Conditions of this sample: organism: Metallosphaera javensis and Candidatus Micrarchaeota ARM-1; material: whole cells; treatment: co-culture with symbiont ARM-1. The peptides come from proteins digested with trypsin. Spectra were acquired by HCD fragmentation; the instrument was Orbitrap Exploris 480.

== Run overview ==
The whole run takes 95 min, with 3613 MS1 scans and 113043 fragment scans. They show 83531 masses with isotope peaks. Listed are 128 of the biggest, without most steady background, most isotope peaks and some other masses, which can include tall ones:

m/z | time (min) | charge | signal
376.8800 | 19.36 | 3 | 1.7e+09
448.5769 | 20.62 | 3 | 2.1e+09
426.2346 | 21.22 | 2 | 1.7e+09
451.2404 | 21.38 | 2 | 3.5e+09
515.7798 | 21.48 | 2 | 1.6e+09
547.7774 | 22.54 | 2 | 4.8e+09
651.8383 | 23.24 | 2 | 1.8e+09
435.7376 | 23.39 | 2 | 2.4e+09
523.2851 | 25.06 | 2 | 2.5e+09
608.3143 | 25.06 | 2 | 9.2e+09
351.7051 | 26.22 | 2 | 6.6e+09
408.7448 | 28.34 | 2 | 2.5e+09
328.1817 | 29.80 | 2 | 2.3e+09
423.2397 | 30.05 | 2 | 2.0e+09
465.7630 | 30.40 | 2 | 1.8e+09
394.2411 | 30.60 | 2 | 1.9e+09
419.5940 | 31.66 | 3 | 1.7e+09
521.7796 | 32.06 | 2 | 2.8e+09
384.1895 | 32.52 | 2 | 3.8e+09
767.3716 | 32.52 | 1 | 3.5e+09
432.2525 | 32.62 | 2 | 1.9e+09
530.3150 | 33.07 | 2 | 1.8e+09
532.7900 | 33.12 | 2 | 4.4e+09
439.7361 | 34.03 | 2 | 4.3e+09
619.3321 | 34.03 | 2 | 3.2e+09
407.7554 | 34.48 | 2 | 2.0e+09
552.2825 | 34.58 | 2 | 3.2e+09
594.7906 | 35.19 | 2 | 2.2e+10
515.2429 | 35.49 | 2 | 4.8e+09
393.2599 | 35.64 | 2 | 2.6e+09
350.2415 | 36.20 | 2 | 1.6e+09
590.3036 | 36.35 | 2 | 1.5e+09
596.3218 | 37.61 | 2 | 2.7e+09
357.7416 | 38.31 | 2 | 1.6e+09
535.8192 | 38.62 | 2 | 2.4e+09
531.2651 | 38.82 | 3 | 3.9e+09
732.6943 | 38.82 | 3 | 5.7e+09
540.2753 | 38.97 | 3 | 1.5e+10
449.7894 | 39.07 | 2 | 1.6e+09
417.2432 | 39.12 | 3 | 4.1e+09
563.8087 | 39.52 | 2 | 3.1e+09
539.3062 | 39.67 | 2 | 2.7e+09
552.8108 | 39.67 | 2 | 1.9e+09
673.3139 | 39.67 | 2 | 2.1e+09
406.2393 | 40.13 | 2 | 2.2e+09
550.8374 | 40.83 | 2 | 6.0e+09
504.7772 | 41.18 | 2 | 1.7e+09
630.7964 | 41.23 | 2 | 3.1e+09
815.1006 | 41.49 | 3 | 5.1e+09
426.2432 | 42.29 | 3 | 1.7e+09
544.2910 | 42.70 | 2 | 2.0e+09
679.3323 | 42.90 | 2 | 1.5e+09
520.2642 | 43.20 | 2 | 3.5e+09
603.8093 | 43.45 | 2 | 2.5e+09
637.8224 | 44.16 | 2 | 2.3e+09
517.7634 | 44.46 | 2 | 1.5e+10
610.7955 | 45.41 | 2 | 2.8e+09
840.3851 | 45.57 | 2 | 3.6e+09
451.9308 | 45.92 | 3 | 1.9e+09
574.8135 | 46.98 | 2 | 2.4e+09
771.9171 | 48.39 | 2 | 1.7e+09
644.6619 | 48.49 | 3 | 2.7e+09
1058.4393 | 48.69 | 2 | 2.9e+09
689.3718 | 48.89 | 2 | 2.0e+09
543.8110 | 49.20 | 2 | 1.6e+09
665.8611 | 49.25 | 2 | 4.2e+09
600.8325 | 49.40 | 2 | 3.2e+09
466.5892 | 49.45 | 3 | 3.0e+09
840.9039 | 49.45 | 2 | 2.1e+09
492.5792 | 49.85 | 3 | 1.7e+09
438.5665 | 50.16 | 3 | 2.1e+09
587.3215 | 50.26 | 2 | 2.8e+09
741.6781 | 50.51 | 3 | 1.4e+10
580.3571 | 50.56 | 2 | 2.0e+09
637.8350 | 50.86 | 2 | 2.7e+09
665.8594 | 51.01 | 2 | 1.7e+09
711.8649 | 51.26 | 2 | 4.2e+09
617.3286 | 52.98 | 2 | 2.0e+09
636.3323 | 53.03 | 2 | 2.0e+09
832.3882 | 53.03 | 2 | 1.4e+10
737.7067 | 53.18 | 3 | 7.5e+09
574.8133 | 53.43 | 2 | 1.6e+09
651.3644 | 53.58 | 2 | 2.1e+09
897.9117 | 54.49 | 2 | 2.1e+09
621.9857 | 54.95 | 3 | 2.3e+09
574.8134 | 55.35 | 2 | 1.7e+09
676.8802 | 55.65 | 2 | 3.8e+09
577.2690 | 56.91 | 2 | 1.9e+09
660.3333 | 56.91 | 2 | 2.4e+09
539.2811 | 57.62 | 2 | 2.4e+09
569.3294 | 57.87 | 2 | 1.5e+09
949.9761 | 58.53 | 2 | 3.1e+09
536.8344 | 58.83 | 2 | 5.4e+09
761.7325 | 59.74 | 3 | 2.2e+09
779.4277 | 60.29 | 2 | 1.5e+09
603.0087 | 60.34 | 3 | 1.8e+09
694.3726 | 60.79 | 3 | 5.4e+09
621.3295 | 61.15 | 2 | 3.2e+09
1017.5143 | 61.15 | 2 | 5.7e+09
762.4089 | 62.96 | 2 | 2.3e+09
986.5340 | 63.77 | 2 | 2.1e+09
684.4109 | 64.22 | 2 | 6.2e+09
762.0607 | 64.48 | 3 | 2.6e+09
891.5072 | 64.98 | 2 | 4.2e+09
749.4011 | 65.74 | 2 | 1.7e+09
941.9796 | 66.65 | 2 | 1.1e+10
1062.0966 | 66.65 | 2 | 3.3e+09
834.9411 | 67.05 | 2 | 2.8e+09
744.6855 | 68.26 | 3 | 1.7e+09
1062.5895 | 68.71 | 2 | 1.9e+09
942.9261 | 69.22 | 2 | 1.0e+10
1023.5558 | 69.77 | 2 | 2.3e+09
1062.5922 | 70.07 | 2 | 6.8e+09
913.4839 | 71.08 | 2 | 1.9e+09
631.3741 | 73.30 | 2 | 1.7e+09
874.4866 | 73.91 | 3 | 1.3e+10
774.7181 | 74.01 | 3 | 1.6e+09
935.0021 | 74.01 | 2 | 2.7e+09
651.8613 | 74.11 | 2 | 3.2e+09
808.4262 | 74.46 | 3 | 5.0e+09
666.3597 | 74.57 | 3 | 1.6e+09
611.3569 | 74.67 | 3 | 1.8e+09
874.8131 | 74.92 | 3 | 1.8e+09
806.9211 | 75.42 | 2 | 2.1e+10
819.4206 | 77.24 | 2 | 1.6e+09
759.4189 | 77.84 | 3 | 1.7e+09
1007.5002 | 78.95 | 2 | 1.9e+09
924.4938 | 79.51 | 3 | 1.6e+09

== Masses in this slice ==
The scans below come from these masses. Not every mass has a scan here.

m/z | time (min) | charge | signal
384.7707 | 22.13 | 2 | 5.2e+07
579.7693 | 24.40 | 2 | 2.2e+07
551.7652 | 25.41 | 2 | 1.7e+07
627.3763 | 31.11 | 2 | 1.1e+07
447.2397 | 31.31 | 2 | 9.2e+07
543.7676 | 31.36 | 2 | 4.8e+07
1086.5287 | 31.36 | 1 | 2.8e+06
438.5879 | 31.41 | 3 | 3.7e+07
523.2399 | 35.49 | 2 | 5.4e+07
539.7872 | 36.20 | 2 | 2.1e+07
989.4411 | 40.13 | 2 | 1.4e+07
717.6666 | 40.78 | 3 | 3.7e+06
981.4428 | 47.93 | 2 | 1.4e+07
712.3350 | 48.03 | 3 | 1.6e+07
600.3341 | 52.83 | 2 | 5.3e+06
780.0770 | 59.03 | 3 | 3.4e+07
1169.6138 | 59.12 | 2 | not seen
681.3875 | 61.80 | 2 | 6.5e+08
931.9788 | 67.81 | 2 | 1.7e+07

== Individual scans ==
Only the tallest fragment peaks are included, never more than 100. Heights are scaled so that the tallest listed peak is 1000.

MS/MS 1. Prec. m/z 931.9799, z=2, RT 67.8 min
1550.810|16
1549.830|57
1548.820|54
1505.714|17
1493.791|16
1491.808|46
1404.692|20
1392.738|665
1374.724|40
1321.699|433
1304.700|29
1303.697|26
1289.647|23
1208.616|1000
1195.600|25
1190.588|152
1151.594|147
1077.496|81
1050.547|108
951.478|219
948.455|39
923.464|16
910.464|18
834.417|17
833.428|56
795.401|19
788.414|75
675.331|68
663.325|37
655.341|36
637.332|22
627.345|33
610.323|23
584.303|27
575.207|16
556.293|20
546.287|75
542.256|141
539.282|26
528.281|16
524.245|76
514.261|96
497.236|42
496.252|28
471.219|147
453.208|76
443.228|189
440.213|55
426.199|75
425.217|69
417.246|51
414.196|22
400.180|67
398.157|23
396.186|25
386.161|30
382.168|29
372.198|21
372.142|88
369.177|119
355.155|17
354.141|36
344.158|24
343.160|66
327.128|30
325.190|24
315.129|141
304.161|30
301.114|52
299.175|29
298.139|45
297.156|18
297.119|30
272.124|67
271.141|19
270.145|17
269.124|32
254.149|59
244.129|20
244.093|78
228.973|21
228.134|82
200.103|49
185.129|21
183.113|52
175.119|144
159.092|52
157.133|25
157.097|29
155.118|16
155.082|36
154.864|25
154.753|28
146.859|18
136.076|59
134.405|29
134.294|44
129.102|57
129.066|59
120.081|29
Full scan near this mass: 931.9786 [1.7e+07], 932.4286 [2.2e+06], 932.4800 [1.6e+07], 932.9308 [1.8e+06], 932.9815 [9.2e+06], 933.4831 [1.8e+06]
Assigned peaks:
ion	m/z
y1 +R	175.119
y2 +E	304.161
y3 +I	417.246
y4 +E	546.287
y5 +E	675.331
y6 +I	788.414
y7 +Y	951.478
y8 +V	1050.547
y9 +T	1151.594
y10 +G	1208.616
y11 +I	1321.699
y12 +A	1392.738
y13 +V	1491.808
y14 +G	1548.820
b2 +AG	129.066
b3 +A	200.103
b4 +D	315.129
b6 +GV	471.219
b7 +A	542.256
b8 +I	655.341
y4-H2O	528.281
y11-H2O	1303.697
y12-H2O	1374.724
b4-H2O	297.119
b5-H2O	354.141
b6-H2O	453.208
b7-H2O	524.245
b8-H2O	637.332
b10-H2O	795.401
a6	443.228
a7	514.261
a8	627.345
p-NH3^2+	923.464
internal GV-CO	129.102
internal GV	157.097
internal AI-CO	157.133
internal AI	185.129
internal GVA	228.134
internal GAD	244.093
internal DGV	272.124
internal GADG	301.114
internal ADGV	343.160
imm(Y)	136.076
y11-H2O M+1	1304.700
y14 M+1	1549.830
ID: AGADGVAIGTVYIEEIER
Est. probability: 99%
Not ruled out: -
Another precursor seems to contribute: WGDTDVIEDGIGTWGSR [z=2] - b5 575.207, y6 663.325, y8 833.428, y9 948.455, y10 1077.496, y12 1289.647, y14 1505.714

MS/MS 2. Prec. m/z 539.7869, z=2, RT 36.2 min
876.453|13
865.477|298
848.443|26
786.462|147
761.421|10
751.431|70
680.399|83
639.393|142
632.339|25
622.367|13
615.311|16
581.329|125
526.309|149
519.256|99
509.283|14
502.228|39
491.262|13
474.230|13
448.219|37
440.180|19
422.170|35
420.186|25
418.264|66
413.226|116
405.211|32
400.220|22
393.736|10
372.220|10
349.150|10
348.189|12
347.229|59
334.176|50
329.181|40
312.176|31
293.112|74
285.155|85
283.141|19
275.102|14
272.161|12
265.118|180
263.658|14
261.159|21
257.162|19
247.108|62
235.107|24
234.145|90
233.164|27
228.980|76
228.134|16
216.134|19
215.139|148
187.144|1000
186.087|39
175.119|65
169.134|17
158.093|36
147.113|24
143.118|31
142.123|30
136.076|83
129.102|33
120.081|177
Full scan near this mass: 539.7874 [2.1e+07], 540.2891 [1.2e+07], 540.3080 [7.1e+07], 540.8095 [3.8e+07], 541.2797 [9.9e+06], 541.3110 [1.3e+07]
Assigned peaks:
ion	m/z
y1 +R	175.119
y2 +H	312.176
y3 +T	413.226
y4 +L	526.309
y4^2+	263.658
y5 +L	639.393
y6 +F	786.462
y6^2+	393.736
b2 +EY	293.112
b3 +F	440.180
y1-NH3	158.093
y4-NH3	509.283
y5-NH3	622.367
b2-H2O	275.102
b3-H2O	422.170
a2	265.118
imm(F)	120.081
imm(Y)	136.076
ID: EYFLLTHR
Est. probability: 99%
Not ruled out: -

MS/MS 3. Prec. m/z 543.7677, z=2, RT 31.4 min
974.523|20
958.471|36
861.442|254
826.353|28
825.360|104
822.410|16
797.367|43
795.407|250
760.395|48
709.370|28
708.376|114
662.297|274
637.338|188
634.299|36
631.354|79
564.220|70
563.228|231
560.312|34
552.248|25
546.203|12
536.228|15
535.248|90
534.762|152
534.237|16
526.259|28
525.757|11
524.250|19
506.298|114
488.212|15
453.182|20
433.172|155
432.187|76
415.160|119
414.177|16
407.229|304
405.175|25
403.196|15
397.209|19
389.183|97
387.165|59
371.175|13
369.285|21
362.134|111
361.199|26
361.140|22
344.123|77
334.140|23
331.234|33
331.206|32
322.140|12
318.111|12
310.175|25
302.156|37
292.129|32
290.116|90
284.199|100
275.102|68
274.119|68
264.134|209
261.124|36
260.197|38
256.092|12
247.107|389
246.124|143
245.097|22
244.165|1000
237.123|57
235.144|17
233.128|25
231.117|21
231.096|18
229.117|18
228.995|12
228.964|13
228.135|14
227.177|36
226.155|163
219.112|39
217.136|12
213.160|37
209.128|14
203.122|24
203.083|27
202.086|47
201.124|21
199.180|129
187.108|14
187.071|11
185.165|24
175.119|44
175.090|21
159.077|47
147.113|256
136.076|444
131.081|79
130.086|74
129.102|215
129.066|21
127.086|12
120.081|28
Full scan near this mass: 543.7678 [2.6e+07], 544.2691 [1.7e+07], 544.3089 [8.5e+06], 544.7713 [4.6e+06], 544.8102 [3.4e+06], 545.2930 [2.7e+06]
Assigned peaks:
ion	m/z
y1 +K	147.113
y2 +P	244.165
y3 +Y	407.229
y4 +V	506.298
y5 +M	637.338
y6 +A	708.376
y7 +S	795.407
y8 +Y	958.471
b2 +QY	292.129
y1-H2O	129.102
y1-NH3	130.086
y2-H2O	226.155
b2-H2O	274.119
b2-NH3	275.102
b3-NH3	362.134
b4-H2O	432.187
b4-NH3	433.172
b5-H2O	563.228
b6-H2O	662.297
b7-H2O	825.360
a2	264.134
p-H2O^2+	534.762
internal SA-CO	131.081
internal SA	159.077
internal AM-CO	175.090
internal AM	203.083
internal MV-CO	203.122
internal MV	231.117
internal YP-CO	233.128
internal YP	261.124
internal SAM	290.116
internal YSA	322.140
internal SAMV	389.183
internal YSAM	453.182
imm(Y)	136.076
ID: QYSAMVYPK
Est. probability: 99%
Not ruled out: -

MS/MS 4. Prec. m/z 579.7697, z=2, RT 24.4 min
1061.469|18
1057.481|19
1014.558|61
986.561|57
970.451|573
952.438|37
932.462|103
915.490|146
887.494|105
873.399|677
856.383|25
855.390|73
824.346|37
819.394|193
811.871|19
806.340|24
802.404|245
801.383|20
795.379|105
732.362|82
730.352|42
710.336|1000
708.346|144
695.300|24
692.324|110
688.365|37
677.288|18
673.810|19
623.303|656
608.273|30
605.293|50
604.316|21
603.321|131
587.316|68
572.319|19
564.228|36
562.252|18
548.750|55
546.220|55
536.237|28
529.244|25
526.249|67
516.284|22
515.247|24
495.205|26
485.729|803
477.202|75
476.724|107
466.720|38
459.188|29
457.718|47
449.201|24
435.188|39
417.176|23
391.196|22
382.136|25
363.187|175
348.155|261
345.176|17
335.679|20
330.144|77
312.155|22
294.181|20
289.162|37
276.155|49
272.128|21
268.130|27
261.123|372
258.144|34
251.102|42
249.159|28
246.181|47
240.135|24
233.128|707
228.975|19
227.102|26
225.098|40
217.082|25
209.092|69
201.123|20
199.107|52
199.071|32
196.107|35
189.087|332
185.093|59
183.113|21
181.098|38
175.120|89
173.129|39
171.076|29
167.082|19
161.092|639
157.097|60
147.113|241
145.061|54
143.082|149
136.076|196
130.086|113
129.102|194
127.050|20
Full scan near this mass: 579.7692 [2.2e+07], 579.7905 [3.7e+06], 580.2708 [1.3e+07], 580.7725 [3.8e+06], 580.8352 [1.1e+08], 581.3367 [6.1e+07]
Assigned peaks:
ion	m/z
y1 +K	147.113
y2 +E	276.155
y3 +S	363.187
y4 +Y	526.249
y5 +P	623.303
y5^2+	312.155
y6 +S	710.336
y7 +Y	873.399
y8 +P	970.451
y8^2+	485.729
y9 +S	1057.481
y9^2+	529.244
b2 +TS	189.087
b4 +PY	449.201
b5 +S	536.237
y1-H2O	129.102
y1-NH3	130.086
y3-H2O	345.176
y5-H2O	605.293
y6-H2O	692.324
y7-H2O	855.390
y8-H2O	952.438
y8-H2O^2+	476.724
b2-H2O	171.076
b3-H2O	268.130
a2	161.092
a3	258.144
internal SP-CO	157.097
internal SP-H2O	167.082
internal SP	185.093
internal SE-H2O	199.071
internal SE	217.082
internal PY-CO	233.128
internal YS	251.102
internal PY	261.123
internal SPY-H2O	330.144
internal SPY	348.155
internal SPYS	435.188
internal PYSPY	608.273
internal PYSPYS	695.300
imm(Y)	136.076
ID: TSPYSPYSEK
Est. probability: 99%
Not ruled out: -

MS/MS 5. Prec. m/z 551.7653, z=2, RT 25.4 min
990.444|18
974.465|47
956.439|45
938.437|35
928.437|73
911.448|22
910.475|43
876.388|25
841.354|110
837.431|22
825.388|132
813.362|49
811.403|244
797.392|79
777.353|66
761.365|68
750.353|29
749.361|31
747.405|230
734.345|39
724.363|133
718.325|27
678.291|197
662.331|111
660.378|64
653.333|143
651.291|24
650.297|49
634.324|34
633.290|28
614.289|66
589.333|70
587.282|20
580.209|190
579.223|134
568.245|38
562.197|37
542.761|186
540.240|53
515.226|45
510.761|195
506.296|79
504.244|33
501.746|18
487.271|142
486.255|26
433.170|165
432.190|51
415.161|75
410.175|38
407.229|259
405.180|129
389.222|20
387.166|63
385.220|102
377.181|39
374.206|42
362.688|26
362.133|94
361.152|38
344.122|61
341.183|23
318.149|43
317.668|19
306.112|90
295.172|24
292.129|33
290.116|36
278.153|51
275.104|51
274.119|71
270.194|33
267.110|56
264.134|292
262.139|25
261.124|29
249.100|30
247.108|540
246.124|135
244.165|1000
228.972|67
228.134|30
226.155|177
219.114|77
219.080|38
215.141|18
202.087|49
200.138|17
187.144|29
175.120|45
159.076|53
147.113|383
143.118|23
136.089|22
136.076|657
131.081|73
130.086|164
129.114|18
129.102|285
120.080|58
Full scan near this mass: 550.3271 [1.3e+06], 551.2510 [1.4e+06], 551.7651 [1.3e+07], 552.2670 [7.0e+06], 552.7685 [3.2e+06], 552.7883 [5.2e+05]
Relative to scan 3, the neutral mass is about 16.00 Da heavier. Shared peaks include scan 3's b2, y1, y2, y3 and y4. Shifted by that mass: that scan's y5 to 653.333, y6 to 724.363, y7 to 811.403, y8 to 974.465.
Assigned peaks:
ion	m/z
y1 +K	147.113
y2 +P	244.165
y3 +Y	407.229
y4 +V	506.296
y5 +M(+15.99)	653.333
y6 +A	724.363
y6^2+	362.688
y7 +S	811.403
y8 +Y	974.465
b2 +QY	292.129
y1-H2O	129.102
y1-NH3	130.086
y2-H2O	226.155
y3-H2O	389.222
y5-CH4SO	589.333
y7-CH4SO	747.405
b2-H2O	274.119
b2-NH3	275.104
b3-H2O	361.152
b3-NH3	362.133
b4-H2O	432.190
b4-NH3	433.170
b5-H2O	579.223
b5-NH3	580.209
b6-H2O	678.291
b7-H2O	841.354
a2	264.134
p-H2O^2+	542.761
internal SA-CO	131.081
internal SA	159.076
internal AM(+15.99)	219.080
internal YP	261.124
internal SAM(+15.99)	306.112
internal AM(+15.99)V	318.149
internal SAM(+15.99)V	405.180
internal M(+15.99)VY	410.175
imm(Y)	136.076
ID: QYSAM(+15.99)VYPK
Est. probability: 99%
Not ruled out: -

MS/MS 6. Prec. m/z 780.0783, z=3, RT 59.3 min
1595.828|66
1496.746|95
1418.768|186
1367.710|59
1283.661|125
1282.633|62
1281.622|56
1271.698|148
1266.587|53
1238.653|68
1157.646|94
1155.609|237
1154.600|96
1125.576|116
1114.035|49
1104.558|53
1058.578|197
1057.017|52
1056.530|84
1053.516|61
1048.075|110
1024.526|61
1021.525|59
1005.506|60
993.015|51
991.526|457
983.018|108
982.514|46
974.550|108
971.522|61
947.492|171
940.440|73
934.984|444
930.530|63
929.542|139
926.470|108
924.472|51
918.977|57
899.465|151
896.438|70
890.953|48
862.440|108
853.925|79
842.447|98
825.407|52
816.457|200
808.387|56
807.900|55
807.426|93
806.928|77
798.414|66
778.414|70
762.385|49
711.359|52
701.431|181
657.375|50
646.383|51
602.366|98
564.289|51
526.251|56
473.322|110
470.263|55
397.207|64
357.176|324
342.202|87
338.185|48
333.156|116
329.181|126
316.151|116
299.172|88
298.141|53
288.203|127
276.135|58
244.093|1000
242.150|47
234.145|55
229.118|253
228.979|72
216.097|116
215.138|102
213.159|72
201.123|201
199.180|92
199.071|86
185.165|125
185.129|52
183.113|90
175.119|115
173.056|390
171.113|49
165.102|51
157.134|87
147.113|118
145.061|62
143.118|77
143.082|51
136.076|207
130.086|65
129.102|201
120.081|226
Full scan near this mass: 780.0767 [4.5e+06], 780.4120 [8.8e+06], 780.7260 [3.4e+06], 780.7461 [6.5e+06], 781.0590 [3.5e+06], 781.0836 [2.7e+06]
Assigned peaks: none
ID: not identified

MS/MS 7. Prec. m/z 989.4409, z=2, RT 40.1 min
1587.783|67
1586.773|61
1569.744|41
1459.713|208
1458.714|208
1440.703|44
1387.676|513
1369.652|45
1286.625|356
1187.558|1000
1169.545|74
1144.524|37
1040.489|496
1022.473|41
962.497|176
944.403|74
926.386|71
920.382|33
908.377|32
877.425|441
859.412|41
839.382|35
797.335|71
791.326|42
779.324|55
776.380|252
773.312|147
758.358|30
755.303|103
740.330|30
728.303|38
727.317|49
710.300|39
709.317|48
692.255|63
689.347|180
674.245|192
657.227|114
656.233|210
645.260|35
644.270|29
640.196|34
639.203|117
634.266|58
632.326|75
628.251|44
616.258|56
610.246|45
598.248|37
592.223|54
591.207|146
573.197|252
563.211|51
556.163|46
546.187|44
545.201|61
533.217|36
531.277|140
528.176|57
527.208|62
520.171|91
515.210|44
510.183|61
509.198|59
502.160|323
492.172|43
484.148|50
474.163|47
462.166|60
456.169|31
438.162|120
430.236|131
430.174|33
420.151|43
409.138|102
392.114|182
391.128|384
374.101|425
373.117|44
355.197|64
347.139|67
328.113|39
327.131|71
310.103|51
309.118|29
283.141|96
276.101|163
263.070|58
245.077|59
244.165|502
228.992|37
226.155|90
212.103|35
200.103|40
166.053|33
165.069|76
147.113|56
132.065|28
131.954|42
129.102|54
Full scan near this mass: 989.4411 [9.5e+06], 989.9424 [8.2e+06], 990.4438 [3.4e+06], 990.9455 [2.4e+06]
Assigned peaks:
ion	m/z
y1 +K	147.113
y2 +P	244.165
y5 +TGE	531.277
y6 +T	632.326
y7 +G	689.347
y8 +S	776.380
y9 +T	877.425
y10 +Y	1040.489
y11 +F	1187.558
y12 +V	1286.625
y13 +T	1387.676
y14 +A	1458.714
y15 +Q	1586.773
b2 +ED	245.077
b3 +M(+15.99)	392.114
b4 +Q	520.171
b5 +A	591.207
b6 +T	692.255
b7 +V	791.326
y1-H2O	129.102
y2-H2O	226.155
y3-H2O	355.197
y9-H2O	859.412
y10-H2O	1022.473
y11-H2O	1169.545
y13-H2O	1369.652
y14-H2O	1440.703
y15-NH3	1569.744
b3-CH4SO	328.113
b3-H2O	374.101
b4-H2O	502.160
b5-CH4SO	527.208
b5-H2O	573.197
b6-H2O	674.245
b7-H2O	773.312
b8-H2O	920.382
a5	563.211
internal QA	200.103
internal DM(+15.99)	263.070
internal M(+15.99)Q	276.101
internal M(+15.99)QA	347.139
internal DM(+15.99)Q	391.128
internal DM(+15.99)QA	462.166
y14 M+1	1459.713
y15 M+1	1587.783
ID: EDM(+15.99)QATVFYTSGTTGEPK
Est. probability: 99%
Not ruled out: -

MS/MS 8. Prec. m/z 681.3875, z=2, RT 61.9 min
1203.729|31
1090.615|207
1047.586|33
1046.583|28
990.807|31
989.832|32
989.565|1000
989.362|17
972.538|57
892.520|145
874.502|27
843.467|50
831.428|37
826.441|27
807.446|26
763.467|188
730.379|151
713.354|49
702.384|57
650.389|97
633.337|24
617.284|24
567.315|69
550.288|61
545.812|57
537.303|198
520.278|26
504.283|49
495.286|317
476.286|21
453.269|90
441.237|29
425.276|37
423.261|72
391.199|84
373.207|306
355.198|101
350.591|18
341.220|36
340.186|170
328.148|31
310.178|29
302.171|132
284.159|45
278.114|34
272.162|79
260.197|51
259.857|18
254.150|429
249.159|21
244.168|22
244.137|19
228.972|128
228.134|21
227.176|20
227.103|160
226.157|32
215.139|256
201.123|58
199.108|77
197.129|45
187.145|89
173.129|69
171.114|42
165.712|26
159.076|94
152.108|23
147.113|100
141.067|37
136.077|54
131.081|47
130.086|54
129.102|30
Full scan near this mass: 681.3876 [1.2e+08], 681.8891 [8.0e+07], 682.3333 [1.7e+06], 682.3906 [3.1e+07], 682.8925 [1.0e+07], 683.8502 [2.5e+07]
Assigned peaks: none
ID: not identified

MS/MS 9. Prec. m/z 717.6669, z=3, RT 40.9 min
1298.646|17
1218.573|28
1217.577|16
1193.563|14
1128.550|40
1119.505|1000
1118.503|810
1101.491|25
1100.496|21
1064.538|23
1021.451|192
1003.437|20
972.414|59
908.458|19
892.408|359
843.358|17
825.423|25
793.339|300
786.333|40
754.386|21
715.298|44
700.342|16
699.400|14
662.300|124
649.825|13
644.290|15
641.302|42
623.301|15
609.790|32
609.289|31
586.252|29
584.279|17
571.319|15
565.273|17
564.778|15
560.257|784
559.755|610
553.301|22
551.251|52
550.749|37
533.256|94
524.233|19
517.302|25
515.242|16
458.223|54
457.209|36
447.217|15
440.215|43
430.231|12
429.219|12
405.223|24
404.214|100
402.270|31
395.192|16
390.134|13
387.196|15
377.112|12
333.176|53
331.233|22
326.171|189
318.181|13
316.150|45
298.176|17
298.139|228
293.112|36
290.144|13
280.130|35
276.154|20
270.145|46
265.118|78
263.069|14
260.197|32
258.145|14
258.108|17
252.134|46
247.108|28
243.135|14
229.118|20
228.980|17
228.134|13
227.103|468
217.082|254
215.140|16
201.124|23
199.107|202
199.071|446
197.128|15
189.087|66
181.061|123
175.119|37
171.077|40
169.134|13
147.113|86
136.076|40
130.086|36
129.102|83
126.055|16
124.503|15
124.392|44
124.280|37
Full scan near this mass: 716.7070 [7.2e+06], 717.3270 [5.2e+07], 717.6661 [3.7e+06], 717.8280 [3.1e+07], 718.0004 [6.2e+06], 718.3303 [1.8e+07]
Assigned peaks:
ion	m/z
y1 +K	147.113
y2 +E	276.154
y4 +GN	447.217
y5 +H	584.279
y6 +G	641.302
y7 +L	754.386
y8 +A	825.423
y11 +GVM(+15.99)	1128.550
y11^2+	564.778
y13 +GI	1298.646
y13^2+	649.825
b2 +EY	293.112
y1-H2O	129.102
y1-NH3	130.086
y2-H2O	258.145
y8-H2O^2+	404.214
y9-CH4SO	908.458
a2	265.118
imm(Y)	136.076
ID: EYIDM(+15.99)NAGIGVM(+15.99)ALGHGNEK
Est. probability: 90%
Not ruled out: -

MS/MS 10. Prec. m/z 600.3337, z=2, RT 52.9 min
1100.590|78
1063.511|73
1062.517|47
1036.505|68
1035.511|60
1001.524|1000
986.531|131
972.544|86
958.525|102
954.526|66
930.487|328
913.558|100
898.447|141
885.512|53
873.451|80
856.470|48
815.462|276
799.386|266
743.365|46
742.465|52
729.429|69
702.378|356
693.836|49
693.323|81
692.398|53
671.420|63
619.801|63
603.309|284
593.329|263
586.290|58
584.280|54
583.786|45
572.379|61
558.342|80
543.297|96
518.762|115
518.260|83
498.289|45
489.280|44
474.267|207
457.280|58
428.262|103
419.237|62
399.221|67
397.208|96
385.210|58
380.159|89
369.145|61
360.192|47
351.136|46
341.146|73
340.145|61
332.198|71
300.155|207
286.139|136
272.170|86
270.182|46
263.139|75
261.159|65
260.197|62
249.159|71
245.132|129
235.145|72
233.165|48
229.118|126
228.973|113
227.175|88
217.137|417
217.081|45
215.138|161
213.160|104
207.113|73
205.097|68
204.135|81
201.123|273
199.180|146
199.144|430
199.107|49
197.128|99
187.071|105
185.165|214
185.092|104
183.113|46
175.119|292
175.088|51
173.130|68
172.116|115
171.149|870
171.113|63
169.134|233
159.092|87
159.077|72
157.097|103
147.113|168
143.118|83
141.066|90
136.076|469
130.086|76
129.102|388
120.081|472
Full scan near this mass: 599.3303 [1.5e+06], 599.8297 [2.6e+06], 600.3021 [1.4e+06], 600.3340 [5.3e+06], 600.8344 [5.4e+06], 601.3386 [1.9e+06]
Assigned peaks:
ion	m/z
y1 +R	175.119
y4 +GLE	474.267
y5 +E	603.309
y6 +V	702.378
y7 +L	815.462
y8 +D	930.487
y9 +A	1001.524
y10 +V	1100.590
b2 +VV	199.144
b3 +A	270.182
b4 +D	385.210
b5 +L	498.289
a2	171.149
internal VAD	286.139
internal ADL	300.155
internal VADL	399.221
ID: VVADLVEGLER
Est. probability: 99%
Not ruled out: -

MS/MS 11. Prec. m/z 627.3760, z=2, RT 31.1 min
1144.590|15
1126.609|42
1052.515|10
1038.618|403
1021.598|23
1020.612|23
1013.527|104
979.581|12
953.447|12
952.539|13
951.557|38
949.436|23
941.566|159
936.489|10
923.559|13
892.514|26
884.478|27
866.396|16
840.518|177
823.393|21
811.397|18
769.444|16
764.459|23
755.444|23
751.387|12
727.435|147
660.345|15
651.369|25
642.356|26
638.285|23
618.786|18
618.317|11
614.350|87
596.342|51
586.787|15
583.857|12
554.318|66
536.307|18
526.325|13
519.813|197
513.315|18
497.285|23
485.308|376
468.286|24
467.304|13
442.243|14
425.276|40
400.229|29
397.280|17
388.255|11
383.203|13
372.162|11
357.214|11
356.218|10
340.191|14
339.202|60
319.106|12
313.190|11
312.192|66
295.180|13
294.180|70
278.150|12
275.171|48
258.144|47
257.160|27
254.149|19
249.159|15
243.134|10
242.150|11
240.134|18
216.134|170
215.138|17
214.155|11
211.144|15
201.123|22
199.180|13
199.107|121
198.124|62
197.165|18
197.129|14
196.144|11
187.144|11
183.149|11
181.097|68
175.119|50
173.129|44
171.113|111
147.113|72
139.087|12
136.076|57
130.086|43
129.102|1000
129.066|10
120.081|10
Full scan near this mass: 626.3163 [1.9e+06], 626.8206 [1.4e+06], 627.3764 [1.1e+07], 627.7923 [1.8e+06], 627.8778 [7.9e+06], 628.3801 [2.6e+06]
Assigned peaks:
ion	m/z
y1 +K	147.113
y2 +Q	275.171
y3 +L	388.255
y4 +P	485.308
y5 +E	614.350
y6 +L	727.435
y7 +L	840.518
y8 +T	941.566
y9 +P	1038.618
y9^2+	519.813
y10^2+ +K	583.857
b2 +SK	216.134
b3 +P	313.190
b7	769.444
b9 +PL	979.581
b10^2+ +Q	554.318
y1-H2O	129.102
y1-NH3	130.086
y2-H2O	257.160
y2-NH3	258.144
y5-H2O	596.342
y8-H2O	923.559
y9-H2O	1020.612
y9-NH3	1021.598
b2-H2O	198.124
b2-NH3	199.107
b6-NH3^2+	312.192
internal PL-CO	183.149
internal TL-CO	187.144
internal TL-H2O	197.129
internal PL	211.144
internal LQ-CO	214.155
internal TL	215.138
internal LQ	242.150
internal LE	243.134
internal PLQ	339.202
internal LLE	356.218
internal PTLL	425.276
internal PTLLEP	651.369
ID: SKPTLLEPLQK
Est. probability: 99%
Not ruled out: -

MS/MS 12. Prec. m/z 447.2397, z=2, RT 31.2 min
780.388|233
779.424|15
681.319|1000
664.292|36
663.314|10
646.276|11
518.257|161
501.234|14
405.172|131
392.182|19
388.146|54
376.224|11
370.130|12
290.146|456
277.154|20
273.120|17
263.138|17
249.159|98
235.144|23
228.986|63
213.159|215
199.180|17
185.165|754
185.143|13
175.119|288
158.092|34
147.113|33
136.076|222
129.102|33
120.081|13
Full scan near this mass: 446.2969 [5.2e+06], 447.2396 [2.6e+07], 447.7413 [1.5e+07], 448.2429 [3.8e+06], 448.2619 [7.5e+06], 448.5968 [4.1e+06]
Assigned peaks:
ion	m/z
y1 +R	175.119
y2 +D	290.146
y3 +D	405.172
y4 +I	518.257
y5 +Y	681.319
y6 +V	780.388
b2 +IV	213.159
b3 +Y	376.224
y1-NH3	158.092
y2-NH3	273.120
y3-NH3	388.146
y4-NH3	501.234
y5-H2O	663.314
y5-NH3	664.292
a2	185.165
internal VY-CO	235.144
internal YI-CO	249.159
internal VY	263.138
internal YI	277.154
internal YID	392.182
imm(Y)	136.076
ID: IVYIDDR
Est. probability: 99%
Not ruled out: -

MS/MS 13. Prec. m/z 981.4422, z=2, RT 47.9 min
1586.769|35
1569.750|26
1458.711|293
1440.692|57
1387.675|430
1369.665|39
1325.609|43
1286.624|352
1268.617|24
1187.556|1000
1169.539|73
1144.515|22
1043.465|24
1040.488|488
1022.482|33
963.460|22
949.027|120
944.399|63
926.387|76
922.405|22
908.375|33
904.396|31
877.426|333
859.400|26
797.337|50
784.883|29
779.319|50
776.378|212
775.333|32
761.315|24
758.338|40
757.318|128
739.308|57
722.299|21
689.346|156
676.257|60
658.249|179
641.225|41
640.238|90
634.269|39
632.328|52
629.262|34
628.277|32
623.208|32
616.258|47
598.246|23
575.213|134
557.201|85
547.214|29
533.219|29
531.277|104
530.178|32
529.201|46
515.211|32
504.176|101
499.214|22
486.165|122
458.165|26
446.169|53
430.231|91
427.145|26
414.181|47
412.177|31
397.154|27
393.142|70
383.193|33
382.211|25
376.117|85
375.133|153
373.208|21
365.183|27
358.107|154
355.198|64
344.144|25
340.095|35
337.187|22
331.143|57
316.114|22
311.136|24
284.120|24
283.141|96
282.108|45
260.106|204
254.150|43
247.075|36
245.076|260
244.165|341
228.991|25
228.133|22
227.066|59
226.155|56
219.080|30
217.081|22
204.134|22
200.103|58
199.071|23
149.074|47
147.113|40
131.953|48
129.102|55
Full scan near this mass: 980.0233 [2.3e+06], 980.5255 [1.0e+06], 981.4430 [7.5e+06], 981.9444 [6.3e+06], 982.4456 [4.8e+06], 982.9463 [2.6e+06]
Relative to scan 7, the neutral mass is about 16.00 Da lighter. Shared peaks include scan 7's y8, y9, y10, y11, y12, y13, y14 and y15. Moved by the same mass: scan 7's b3 to 376.117, b4 to 504.176, b5 to 575.213, b6 to 676.257, b7 to 775.333.
Assigned peaks:
ion	m/z
y1 +K	147.113
y2 +P	244.165
y3 +E	373.208
y4 +G	430.231
y5 +T	531.277
y6 +T	632.328
y7 +G	689.346
y8 +S	776.378
y9 +T	877.426
y10 +Y	1040.488
y11 +F	1187.556
y12 +V	1286.624
y13 +T	1387.675
y14 +A	1458.711
y15 +Q	1586.769
b2 +ED	245.076
b3 +M	376.117
b4 +Q	504.176
b5 +A	575.213
b6 +T	676.257
b7 +V	775.333
b8 +F	922.405
y1-H2O	129.102
y2-H2O	226.155
y3-H2O	355.198
y10-H2O	1022.482
y11-H2O	1169.539
y12-H2O	1268.617
y13-H2O	1369.665
y14-H2O	1440.692
y15-NH3	1569.750
y15-H2O^2+	784.883
b2-H2O	227.066
b3-H2O	358.107
b4-H2O	486.165
b5-H2O	557.201
b6-H2O	658.249
b7-H2O	757.318
a2	217.081
a5	547.214
internal QA	200.103
internal DM-CO	219.080
internal DM	247.075
internal MQ	260.106
internal FY	311.136
internal MQA	331.143
internal DMQ	375.133
internal DMQA	446.169
ID: EDMQATVFYTSGTTGEPK
Est. probability: 99%
Not ruled out: -

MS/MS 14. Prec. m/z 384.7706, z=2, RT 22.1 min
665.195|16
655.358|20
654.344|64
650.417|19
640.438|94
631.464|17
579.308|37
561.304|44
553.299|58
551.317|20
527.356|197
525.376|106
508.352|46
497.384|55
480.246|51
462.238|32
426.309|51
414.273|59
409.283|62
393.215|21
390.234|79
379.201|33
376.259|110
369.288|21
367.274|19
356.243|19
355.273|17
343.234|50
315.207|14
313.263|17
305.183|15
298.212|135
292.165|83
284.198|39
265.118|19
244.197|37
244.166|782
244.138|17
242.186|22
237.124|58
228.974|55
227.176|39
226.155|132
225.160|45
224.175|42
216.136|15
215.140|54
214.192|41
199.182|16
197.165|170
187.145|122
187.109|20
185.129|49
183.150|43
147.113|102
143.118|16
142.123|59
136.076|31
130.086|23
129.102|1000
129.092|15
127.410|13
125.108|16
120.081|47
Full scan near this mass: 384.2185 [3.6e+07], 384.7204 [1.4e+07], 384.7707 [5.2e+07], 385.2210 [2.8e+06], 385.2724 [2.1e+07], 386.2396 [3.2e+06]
Assigned peaks:
ion	m/z
y1 +K	147.113
y2 +P	244.166
y3 +V	343.234
y4 +A	414.273
y5 +I	527.356
y6 +I	640.438
b2 +KI	242.186
b3 +I	355.273
b4 +A	426.309
b5 +V	525.376
y1-H2O	129.102
y1-NH3	130.086
y2-H2O	226.155
b2-H2O	224.175
b2-NH3	225.160
b4-NH3	409.283
b5-NH3	508.352
a2	214.192
a5	497.384
p-NH3^2+	376.259
internal IAV	284.198
internal IIA	298.212
ID: KIIAVPK
Est. probability: 99%
Not ruled out: -

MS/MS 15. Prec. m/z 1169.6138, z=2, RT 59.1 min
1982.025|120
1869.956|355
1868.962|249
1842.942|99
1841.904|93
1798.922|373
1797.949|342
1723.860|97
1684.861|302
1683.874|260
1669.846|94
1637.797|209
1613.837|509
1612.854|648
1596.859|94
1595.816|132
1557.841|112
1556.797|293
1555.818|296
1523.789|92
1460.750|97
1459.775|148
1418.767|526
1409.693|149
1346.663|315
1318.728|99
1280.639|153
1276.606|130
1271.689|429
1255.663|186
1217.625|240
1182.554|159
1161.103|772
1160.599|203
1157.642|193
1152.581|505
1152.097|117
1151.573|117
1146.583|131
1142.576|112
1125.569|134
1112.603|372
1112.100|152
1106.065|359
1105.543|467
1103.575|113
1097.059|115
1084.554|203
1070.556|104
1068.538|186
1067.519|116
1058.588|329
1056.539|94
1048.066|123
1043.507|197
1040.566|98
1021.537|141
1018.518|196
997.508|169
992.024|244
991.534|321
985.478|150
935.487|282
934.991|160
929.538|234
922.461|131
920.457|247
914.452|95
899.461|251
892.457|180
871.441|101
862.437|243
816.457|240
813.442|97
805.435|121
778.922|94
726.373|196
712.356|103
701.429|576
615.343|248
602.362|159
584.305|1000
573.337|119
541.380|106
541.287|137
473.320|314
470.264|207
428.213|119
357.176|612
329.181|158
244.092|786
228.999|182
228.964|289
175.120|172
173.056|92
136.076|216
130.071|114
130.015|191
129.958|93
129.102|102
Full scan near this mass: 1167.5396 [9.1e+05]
Assigned peaks: none
ID: no reliable match

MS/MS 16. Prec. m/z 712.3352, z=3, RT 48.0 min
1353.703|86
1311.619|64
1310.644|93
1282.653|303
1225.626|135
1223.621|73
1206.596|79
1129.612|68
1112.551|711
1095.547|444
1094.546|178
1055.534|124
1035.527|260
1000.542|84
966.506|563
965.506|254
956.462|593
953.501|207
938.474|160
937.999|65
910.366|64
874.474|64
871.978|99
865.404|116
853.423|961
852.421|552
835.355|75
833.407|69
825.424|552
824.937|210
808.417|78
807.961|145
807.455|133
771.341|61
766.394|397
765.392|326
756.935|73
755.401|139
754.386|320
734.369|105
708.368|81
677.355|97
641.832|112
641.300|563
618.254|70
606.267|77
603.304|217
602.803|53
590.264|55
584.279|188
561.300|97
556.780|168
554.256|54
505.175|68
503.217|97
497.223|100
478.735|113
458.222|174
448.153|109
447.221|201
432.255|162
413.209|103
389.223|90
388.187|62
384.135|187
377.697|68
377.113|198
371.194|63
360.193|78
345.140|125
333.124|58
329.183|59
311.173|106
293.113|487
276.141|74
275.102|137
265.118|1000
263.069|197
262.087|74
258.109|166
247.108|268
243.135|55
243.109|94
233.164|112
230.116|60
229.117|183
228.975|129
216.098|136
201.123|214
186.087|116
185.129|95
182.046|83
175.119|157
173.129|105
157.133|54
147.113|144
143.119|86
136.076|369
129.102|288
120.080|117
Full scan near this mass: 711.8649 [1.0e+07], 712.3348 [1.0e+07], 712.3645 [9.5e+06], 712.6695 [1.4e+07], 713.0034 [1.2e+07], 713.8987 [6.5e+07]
Relative to scan 9, this peptide measures about 16.00 Da lighter. Shared peaks include scan 9's b2, y1, y4, y5, y6, y7 and y8. Moved by the same mass, divided by the ion's charge: scan 9's y11 to 1112.551, y11^2+ to 556.780, y13 to 1282.653, y13^2+ to 641.832.
Assigned peaks:
ion	m/z
y1 +K	147.113
y4 +GNE	447.221
y5 +H	584.279
y6 +G	641.300
y7 +L	754.386
y7^2+	377.697
y8 +A	825.424
y8^2+	413.209
y9 +M	956.462
y9^2+	478.735
y10 +V	1055.534
y11 +G	1112.551
y11^2+	556.780
y12 +I	1225.626
y13 +G	1282.653
y13^2+	641.832
y14 +A	1353.703
y14^2+	677.355
y15^2+ +N	734.369
y17^2+ +DM(+15.99)	865.404
b2 +EY	293.113
b8	910.366
y1-H2O	129.102
y11-H2O	1094.546
y17-CH4SO^2+	833.407
b2-H2O	275.102
b3-H2O	388.187
b4-H2O	503.217
a2	265.118
internal NAG	243.109
internal M(+15.99)NA	333.124
internal DM(+15.99)N	377.113
internal DM(+15.99)NA	448.153
imm(Y)	136.076
ID: EYIDM(+15.99)NAGIGVMALGHGNEK
Est. probability: 99%
Not ruled out: -

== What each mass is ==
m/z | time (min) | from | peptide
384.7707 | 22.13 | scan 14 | KIIAVPK
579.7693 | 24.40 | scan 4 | TSPYSPYSEK
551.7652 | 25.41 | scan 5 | QYSAM(+15.99)VYPK
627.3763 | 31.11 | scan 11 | SKPTLLEPLQK
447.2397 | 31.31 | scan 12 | IVYIDDR
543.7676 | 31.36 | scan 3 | QYSAMVYPK
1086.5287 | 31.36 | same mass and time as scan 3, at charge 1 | QYSAMVYPK
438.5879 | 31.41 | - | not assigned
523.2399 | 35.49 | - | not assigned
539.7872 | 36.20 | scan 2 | EYFLLTHR
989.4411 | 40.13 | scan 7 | EDM(+15.99)QATVFYTSGTTGEPK
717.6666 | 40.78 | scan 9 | EYIDM(+15.99)NAGIGVM(+15.99)ALGHGNEK
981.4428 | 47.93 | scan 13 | EDMQATVFYTSGTTGEPK
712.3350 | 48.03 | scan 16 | EYIDM(+15.99)NAGIGVMALGHGNEK
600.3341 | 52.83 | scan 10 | VVADLVEGLER
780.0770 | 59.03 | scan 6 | not assigned
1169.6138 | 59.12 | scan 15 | not assigned
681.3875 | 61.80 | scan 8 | not assigned
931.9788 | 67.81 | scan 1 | AGADGVAIGTVYIEEIER